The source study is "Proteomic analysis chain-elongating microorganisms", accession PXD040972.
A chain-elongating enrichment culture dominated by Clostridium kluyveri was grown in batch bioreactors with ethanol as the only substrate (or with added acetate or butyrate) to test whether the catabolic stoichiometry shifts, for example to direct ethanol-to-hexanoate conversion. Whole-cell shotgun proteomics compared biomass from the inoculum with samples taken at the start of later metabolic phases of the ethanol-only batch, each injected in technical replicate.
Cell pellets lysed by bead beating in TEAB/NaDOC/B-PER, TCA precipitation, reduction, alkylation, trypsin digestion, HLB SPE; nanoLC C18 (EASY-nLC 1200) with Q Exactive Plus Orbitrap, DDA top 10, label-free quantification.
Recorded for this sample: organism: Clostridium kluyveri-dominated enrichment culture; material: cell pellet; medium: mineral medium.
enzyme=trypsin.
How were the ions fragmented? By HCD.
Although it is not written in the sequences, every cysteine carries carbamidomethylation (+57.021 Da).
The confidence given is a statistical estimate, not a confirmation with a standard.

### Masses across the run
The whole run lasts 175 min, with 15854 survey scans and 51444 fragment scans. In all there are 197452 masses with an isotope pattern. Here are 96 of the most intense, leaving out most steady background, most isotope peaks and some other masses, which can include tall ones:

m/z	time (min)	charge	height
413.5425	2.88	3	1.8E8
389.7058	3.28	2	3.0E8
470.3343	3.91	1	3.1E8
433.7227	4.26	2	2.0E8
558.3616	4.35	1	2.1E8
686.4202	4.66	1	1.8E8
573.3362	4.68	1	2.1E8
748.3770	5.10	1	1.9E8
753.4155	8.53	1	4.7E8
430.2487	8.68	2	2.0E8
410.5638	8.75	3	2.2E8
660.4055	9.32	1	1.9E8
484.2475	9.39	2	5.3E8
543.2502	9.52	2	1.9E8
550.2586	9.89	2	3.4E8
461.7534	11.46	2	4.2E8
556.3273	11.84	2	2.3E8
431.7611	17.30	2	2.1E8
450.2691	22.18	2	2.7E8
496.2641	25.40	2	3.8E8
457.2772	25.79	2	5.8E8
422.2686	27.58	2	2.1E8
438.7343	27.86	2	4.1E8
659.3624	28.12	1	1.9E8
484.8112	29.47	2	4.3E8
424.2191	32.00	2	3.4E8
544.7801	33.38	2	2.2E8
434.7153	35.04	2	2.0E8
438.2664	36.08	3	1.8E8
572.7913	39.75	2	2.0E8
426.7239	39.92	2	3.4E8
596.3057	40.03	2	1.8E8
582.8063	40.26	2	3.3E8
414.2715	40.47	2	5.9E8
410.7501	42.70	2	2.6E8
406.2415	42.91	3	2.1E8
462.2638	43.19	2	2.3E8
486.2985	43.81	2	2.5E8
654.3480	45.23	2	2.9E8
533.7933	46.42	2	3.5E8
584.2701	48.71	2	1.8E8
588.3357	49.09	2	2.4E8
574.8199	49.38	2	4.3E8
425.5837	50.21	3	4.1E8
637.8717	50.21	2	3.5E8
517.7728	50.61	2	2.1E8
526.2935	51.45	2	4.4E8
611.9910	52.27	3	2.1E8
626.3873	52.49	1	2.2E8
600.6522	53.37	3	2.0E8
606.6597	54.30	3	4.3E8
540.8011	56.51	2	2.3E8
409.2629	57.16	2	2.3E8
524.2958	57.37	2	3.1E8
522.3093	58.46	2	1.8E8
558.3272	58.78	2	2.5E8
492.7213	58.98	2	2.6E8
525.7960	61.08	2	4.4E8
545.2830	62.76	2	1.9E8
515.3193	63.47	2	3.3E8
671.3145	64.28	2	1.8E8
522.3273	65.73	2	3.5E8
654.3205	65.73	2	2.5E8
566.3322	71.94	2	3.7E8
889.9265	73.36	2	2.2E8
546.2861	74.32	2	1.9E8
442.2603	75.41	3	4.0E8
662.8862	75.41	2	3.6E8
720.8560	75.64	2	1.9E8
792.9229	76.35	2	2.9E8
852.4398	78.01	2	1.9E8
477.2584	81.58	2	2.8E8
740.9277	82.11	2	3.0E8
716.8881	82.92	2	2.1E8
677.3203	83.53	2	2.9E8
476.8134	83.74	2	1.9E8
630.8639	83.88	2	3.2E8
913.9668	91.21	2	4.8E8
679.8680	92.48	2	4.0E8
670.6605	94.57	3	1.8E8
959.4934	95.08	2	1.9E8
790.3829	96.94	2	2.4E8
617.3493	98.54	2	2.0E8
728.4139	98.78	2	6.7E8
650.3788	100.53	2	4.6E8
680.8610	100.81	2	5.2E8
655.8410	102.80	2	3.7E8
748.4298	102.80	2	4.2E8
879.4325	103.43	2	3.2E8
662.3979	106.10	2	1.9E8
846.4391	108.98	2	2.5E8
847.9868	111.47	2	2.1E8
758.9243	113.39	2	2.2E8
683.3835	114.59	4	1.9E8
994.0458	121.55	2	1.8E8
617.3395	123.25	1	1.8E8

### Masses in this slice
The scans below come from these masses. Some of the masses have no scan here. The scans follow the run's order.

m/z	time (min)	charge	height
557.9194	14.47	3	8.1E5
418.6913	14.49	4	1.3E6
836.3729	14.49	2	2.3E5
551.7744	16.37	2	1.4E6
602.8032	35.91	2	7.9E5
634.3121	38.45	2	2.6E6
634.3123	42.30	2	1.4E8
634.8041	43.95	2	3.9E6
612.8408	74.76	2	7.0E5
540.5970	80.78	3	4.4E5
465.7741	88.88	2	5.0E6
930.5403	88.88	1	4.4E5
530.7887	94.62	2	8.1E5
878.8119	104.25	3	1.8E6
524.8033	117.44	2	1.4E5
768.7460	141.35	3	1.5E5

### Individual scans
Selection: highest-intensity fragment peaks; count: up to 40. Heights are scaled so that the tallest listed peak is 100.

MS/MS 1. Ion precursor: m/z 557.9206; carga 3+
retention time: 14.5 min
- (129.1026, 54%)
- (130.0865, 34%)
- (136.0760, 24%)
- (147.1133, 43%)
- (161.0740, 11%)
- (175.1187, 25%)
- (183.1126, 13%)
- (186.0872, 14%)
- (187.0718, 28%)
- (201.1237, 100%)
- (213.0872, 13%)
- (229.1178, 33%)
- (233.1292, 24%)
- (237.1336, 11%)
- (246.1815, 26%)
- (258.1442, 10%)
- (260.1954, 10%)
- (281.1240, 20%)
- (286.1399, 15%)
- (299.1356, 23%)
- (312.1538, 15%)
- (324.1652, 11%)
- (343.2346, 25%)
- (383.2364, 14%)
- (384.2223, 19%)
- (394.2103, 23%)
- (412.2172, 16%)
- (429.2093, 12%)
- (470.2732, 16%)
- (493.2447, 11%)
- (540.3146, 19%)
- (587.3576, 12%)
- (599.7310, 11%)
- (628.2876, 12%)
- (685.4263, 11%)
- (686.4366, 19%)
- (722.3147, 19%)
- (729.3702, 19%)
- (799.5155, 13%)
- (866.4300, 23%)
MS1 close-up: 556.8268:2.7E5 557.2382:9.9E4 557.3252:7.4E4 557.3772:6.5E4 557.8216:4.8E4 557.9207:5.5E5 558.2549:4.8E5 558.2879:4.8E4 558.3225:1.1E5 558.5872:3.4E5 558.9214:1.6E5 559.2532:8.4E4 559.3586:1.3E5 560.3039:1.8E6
Peptide: VEGMTCQHCVSHVK
Posterior probability: 0.99
Competing matches: none
Matched peaks:
- y1-H2O, 129.1026
- y1-NH3, 130.0865
- y1, 147.1133
- internal EG, 187.0718
- a2, 201.1237
- b2, 229.1178
- internal HV, 237.1336
- y2, 246.1815
- a3, 258.1442
- b3, 286.1399
- internal VSH, 324.1652
- y3, 383.2364
- y4, 470.2732
- y10++, 628.2876
- y12++, 722.3147
- y6, 729.3702
- y7, 866.4300

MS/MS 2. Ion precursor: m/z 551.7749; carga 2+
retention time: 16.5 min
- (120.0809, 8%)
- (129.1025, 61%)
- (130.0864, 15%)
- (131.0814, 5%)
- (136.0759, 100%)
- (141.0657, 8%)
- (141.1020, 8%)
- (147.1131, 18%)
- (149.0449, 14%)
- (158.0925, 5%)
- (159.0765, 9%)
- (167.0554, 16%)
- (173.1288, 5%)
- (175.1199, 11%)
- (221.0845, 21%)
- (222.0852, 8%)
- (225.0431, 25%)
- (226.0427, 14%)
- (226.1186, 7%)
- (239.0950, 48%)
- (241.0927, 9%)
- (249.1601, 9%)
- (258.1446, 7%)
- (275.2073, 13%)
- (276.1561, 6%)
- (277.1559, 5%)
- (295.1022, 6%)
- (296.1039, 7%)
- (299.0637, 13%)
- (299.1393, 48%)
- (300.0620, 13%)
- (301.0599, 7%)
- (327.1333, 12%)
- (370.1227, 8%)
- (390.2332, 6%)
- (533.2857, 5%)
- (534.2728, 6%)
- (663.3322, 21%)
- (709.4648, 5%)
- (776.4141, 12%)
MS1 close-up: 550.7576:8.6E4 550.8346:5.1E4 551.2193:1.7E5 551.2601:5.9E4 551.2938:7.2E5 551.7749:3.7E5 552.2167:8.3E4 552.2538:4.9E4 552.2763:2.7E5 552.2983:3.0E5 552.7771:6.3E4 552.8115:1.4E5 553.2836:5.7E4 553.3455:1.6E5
Peptide: YYISADDKK
Posterior probability: 0.99
Competing matches: none
Matched peaks:
- y1-H2O, 129.1025
- y1-NH3, 130.0864
- immonium Y, 136.0759
- y1, 147.1131
- y2, 275.2073
- a2, 299.1393
- b2, 327.1333
- y3, 390.2332
- y6, 663.3322
- y7, 776.4141

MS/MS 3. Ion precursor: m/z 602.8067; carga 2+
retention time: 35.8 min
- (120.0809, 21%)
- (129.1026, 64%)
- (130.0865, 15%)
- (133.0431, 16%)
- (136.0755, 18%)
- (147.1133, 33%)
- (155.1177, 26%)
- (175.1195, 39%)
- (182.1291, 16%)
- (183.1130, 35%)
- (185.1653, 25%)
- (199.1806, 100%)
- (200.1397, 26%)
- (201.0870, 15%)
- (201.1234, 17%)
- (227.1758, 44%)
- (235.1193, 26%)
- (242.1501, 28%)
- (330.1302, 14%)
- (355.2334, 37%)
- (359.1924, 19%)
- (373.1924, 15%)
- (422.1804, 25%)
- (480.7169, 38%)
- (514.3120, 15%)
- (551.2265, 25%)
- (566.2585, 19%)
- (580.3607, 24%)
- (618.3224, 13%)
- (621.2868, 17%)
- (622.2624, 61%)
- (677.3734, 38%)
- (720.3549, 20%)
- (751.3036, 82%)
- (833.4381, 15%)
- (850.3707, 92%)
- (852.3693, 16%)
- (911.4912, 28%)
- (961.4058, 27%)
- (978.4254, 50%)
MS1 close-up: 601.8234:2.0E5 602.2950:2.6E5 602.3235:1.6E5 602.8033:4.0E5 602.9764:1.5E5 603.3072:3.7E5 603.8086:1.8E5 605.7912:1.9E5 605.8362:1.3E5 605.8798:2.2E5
Peptide: LLQVEAECSR
Posterior probability: 0.90
Competing matches: none
Matched peaks:
- immonium C(cam), 133.0431
- y1, 175.1195
- a2, 199.1806
- internal EA, 201.0870
- b2, 227.1758
- internal LQ, 242.1501
- internal EAE, 330.1302
- b3, 355.2334
- y3, 422.1804
- y8-H2O++, 480.7169
- y4, 551.2265
- y5, 622.2624
- y6, 751.3036
- y7, 850.3707
- y8-NH3, 961.4058
- y8, 978.4254

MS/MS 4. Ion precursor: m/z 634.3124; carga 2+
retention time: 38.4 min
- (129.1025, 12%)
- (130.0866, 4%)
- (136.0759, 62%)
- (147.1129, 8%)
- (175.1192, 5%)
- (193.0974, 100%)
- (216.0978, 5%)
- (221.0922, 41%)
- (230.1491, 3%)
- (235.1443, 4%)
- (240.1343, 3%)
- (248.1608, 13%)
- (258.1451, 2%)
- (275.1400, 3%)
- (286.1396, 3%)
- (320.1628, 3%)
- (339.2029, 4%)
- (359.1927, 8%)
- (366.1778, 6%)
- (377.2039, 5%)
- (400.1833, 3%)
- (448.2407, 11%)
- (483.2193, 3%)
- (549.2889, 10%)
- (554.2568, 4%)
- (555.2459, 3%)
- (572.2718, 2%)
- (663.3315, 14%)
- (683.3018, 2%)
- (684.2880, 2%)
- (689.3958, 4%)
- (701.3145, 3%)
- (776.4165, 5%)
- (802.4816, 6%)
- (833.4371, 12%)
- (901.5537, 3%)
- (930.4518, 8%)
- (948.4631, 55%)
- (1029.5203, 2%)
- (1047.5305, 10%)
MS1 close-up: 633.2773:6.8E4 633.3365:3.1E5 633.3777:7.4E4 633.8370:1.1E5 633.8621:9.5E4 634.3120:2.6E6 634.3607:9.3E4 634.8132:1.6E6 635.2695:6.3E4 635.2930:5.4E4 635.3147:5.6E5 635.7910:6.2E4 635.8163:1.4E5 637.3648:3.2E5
Peptide: GYVDGLNTAETK
Posterior probability: 0.99
Competing matches: none
Matched peaks:
- y1-H2O, 129.1025
- y1-NH3, 130.0866
- immonium Y, 136.0759
- y1, 147.1129
- a2, 193.0974
- internal NT, 216.0978
- b2, 221.0922
- y2-H2O, 230.1491
- y2, 248.1608
- internal DGL, 286.1396
- b3, 320.1628
- y3-H2O, 359.1927
- y3, 377.2039
- internal DGLN, 400.1833
- y4, 448.2407
- y5, 549.2889
- y6, 663.3315
- y7, 776.4165
- y8, 833.4371
- y9-H2O, 930.4518
- y9, 948.4631
- y10-H2O, 1029.5203
- y10, 1047.5305

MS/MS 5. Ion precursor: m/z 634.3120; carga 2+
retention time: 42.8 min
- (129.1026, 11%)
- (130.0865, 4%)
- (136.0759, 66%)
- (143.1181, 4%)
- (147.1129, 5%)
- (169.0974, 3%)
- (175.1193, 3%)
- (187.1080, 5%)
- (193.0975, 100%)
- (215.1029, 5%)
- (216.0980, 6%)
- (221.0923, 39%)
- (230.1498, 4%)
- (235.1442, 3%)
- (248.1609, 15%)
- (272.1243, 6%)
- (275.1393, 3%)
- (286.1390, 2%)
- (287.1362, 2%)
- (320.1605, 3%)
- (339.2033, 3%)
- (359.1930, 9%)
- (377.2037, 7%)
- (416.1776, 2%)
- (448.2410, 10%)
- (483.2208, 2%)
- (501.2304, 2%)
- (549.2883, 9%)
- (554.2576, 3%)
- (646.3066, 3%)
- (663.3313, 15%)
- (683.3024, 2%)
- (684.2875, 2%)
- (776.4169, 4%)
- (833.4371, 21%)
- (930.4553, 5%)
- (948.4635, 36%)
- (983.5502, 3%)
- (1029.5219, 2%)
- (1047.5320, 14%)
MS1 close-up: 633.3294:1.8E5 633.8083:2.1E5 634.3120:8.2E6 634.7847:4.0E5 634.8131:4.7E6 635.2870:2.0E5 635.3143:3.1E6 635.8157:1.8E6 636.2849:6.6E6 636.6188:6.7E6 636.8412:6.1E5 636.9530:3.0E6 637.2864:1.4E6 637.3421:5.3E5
The same precursor as scan 4, but 4 min later. Recurring here: that scan's y3, y4, y5, y6, y7, y8, y9 and y10.
Peptide: GYVDGLNTAETK
Posterior probability: 0.99
Competing matches: none
Matched peaks:
- y1-H2O, 129.1026
- y1-NH3, 130.0865
- immonium Y, 136.0759
- y1, 147.1129
- internal VD-CO, 187.1080
- a2, 193.0975
- internal VD, 215.1029
- internal NT, 216.0980
- b2, 221.0923
- y2-H2O, 230.1498
- y2, 248.1609
- internal VDG, 272.1243
- internal DGL, 286.1390
- internal NTA, 287.1362
- b3, 320.1605
- y3-H2O, 359.1930
- y3, 377.2037
- internal NTAE, 416.1776
- y4, 448.2410
- y5, 549.2883
- y6-NH3, 646.3066
- y6, 663.3313
- y7, 776.4169
- y8, 833.4371
- y9-H2O, 930.4553
- y9, 948.4635
- y10-H2O, 1029.5219
- y10, 1047.5320

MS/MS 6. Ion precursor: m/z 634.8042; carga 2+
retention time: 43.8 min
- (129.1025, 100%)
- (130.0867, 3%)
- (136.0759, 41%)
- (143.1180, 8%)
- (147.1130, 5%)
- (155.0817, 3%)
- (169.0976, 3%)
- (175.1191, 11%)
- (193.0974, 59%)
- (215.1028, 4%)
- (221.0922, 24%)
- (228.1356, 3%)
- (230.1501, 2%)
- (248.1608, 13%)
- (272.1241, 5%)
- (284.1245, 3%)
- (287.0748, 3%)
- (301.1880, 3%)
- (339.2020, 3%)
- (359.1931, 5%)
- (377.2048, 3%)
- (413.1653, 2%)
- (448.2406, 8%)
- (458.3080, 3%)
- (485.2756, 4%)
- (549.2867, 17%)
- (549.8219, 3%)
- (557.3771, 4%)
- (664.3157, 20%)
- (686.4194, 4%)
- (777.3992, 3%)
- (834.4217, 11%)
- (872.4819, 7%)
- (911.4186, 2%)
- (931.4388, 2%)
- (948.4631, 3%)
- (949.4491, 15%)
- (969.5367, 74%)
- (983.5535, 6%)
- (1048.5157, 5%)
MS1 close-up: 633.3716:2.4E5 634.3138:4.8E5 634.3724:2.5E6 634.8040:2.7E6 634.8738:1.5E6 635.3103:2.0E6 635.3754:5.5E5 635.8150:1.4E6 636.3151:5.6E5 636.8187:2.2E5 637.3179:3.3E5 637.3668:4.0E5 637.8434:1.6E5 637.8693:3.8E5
Against scan 4, the neutral mass is about 0.98 Da heavier. The peaks in common include scan 4's b2, y1, y2, y3, y4 and y5. Moved by the same mass: scan 4's y6 to 664.3157, y7 to 777.3992, y8 to 834.4217, y9 to 949.4491, y10 to 1048.5157.
Peptide: GYVDGLN[Deamidated]TAETK
Posterior probability: 0.99
Competing matches: none
Matched peaks:
- y1-H2O, 129.1025
- y1-NH3, 130.0867
- immonium Y, 136.0759
- y1, 147.1130
- a2, 193.0974
- internal VD, 215.1028
- b2, 221.0922
- y2-H2O, 230.1501
- y2, 248.1608
- internal VDG, 272.1241
- y3-H2O, 359.1931
- y3, 377.2048
- y4, 448.2406
- y5, 549.2867
- y6, 664.3157
- y7, 777.3992
- y8, 834.4217
- y9-H2O, 931.4388
- y9, 949.4491
- y10, 1048.5157

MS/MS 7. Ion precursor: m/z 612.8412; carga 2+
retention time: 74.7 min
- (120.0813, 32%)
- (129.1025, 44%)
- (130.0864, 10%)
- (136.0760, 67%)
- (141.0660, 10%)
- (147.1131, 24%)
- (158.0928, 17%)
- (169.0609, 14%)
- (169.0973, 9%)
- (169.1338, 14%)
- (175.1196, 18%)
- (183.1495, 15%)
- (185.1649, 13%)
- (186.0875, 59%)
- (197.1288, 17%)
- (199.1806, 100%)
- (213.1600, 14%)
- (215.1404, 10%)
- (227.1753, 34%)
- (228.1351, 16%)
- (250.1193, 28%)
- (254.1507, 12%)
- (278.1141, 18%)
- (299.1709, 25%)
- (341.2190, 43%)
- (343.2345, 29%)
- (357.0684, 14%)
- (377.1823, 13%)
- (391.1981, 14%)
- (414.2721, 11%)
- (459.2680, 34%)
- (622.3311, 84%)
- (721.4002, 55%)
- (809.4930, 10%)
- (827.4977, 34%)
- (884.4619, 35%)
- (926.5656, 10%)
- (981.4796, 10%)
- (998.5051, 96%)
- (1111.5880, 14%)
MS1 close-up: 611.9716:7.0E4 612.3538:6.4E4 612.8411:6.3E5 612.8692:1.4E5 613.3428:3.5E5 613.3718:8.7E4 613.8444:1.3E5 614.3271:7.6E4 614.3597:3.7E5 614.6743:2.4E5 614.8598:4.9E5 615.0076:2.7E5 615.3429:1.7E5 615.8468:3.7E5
Peptide: IINYVYGLGGR
Posterior probability: 0.99
Competing matches: none
Matched peaks:
- immonium Y, 136.0760
- y1-NH3, 158.0928
- y1, 175.1196
- a2, 199.1806
- b2, 227.1753
- internal IN, 228.1351
- internal NY-CO, 250.1193
- internal NY, 278.1141
- b3, 341.2190
- internal NYV, 377.1823
- internal INY, 391.1981
- y5, 459.2680
- y6, 622.3311
- y7, 721.4002
- y8, 884.4619
- y9-NH3, 981.4796
- y9, 998.5051
- y10, 1111.5880

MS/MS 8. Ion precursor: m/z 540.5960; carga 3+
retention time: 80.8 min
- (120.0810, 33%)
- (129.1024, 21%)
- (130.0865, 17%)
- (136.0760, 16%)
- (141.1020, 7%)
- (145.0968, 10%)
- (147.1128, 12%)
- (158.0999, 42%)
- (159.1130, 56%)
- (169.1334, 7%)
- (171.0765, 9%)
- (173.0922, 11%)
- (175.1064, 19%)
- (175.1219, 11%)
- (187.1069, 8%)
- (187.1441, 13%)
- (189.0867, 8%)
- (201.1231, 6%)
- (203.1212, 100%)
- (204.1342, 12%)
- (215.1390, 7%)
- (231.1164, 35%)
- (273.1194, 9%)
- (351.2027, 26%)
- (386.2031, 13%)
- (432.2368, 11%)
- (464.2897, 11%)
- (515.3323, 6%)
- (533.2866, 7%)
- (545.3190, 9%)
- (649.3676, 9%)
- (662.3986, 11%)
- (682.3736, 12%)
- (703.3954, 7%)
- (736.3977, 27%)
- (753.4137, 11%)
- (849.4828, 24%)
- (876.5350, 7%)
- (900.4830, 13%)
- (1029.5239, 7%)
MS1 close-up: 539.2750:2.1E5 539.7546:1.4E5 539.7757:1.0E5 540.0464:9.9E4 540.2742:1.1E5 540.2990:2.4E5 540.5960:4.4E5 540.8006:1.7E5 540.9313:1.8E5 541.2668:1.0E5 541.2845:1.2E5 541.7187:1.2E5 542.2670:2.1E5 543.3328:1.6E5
Peptide: SVSTDTEFAHLAWR
Posterior probability: 0.99
Competing matches: none
Matched peaks:
- immonium F, 120.0810
- a2, 159.1130
- y1, 175.1219
- b2, 187.1069
- y3, 432.2368
- y4, 545.3190
- y5, 682.3736
- y6, 753.4137
- y7, 900.4830
- y8, 1029.5239

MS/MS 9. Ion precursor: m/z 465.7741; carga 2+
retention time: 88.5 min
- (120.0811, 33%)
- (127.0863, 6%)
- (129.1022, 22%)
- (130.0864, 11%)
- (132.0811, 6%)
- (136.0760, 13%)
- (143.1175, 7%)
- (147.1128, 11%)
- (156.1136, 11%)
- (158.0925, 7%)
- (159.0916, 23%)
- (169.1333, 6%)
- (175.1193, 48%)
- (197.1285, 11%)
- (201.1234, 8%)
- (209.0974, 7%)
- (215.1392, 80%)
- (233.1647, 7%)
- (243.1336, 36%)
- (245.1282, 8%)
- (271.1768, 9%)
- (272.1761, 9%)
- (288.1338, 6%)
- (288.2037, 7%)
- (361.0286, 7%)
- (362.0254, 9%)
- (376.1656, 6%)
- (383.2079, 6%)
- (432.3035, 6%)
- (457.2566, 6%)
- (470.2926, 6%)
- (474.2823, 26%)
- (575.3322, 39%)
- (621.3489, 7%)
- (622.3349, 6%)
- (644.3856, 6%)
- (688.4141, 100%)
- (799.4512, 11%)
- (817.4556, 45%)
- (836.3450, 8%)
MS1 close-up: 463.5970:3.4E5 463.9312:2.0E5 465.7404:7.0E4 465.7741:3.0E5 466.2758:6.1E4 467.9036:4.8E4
Peptide: IELTWLR
Posterior probability: 0.99
Competing matches: none
Matched peaks:
- y1-NH3, 158.0925
- immonium W, 159.0916
- y1, 175.1193
- a2, 215.1392
- b2, 243.1336
- y2-NH3, 271.1768
- internal TW, 288.1338
- y2, 288.2037
- y3, 474.2823
- y4, 575.3322
- y5, 688.4141
- y6-H2O, 799.4512
- y6, 817.4556

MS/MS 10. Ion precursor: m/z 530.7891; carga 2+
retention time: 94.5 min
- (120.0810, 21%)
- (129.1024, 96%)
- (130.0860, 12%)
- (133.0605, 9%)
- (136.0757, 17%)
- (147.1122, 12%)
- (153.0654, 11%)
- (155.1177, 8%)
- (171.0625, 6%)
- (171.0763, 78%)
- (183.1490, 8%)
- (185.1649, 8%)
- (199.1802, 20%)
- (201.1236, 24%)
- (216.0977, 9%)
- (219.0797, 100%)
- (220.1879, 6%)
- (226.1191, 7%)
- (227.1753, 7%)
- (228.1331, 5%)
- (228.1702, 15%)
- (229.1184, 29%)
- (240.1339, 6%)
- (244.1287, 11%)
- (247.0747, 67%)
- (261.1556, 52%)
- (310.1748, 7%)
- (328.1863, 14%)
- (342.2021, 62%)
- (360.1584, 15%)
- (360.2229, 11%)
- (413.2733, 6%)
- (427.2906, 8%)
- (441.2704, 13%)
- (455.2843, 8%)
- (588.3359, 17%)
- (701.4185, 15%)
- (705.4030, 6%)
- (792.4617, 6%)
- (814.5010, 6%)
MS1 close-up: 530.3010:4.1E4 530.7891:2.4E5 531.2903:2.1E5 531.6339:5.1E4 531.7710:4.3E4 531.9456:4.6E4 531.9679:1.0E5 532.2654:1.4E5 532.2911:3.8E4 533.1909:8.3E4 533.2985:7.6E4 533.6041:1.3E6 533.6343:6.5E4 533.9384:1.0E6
Peptide: DMLLDLVKN
Posterior probability: 0.99
Competing matches: none
Matched peaks:
- y1, 133.0605
- internal LL-CO, 199.1802
- internal LD-CO, 201.1236
- a2, 219.0797
- internal LL, 227.1753
- internal VK, 228.1702
- internal LD, 229.1184
- y2-NH3, 244.1287
- b2, 247.0747
- y2, 261.1556
- internal DLV, 328.1863
- internal LLD, 342.2021
- b3, 360.1584
- y3, 360.2229
- internal LDLV, 441.2704
- internal LLDL, 455.2843
- y5, 588.3359
- y6, 701.4185
- y7, 814.5010

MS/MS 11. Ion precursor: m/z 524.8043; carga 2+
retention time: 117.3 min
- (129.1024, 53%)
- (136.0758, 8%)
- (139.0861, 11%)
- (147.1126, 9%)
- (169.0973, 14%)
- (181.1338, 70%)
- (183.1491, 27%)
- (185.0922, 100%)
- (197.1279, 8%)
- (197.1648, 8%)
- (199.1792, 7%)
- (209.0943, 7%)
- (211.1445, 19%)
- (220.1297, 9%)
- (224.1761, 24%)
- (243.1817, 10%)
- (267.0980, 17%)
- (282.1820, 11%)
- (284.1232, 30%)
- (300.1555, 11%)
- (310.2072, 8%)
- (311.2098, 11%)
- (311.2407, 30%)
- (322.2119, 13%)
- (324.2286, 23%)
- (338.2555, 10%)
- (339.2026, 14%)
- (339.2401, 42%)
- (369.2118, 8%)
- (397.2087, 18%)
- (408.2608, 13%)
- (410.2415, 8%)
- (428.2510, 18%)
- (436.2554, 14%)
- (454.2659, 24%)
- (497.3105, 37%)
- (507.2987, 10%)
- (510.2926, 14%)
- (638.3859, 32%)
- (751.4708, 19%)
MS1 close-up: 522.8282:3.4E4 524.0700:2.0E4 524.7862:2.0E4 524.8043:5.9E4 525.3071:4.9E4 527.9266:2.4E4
Peptide: unassigned

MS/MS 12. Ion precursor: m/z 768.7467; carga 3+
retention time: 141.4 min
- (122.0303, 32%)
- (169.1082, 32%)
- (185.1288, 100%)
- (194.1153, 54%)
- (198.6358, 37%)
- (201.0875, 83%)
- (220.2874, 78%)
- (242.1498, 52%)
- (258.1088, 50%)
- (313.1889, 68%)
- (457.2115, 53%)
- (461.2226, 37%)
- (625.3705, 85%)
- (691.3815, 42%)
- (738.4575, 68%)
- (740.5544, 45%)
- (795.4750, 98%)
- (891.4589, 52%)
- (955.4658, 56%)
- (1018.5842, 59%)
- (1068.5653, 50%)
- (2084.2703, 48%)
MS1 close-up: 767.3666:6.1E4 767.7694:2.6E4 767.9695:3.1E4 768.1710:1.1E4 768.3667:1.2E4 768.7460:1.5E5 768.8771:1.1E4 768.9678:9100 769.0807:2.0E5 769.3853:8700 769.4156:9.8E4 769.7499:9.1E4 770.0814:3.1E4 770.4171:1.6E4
Peptide: IGIAAQALGLAEGALAEALNYM[Oxidation]K
Posterior probability: 0.60
Competing matches: none
Matched peaks:
- internal GIA, 242.1498
- internal AEG, 258.1088
- internal QAL, 313.1889
- y3, 457.2115
- b7, 625.3705
- y6-CH4SO, 691.3815
- b8, 738.4575
- b9, 795.4750
- y8-CH4SO, 891.4589
- y8, 955.4658
- y9, 1068.5653

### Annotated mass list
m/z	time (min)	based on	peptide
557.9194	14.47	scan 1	VEGMTCQHCVSHVK
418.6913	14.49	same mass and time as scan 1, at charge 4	VEGMTCQHCVSHVK
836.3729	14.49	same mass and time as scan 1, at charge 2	VEGMTCQHCVSHVK
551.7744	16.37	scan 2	YYISADDKK
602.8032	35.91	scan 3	LLQVEAECSR
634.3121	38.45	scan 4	GYVDGLNTAETK
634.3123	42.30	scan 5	GYVDGLNTAETK
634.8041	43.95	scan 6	GYVDGLN[Deamidated]TAETK
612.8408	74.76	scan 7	IINYVYGLGGR
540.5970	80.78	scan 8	SVSTDTEFAHLAWR
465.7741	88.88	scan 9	IELTWLR
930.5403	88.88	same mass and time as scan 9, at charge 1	IELTWLR
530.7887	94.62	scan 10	DMLLDLVKN
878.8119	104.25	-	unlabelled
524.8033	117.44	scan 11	unlabelled
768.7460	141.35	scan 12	IGIAAQALGLAEGALAEALNYM[Oxidation]K (uncertain)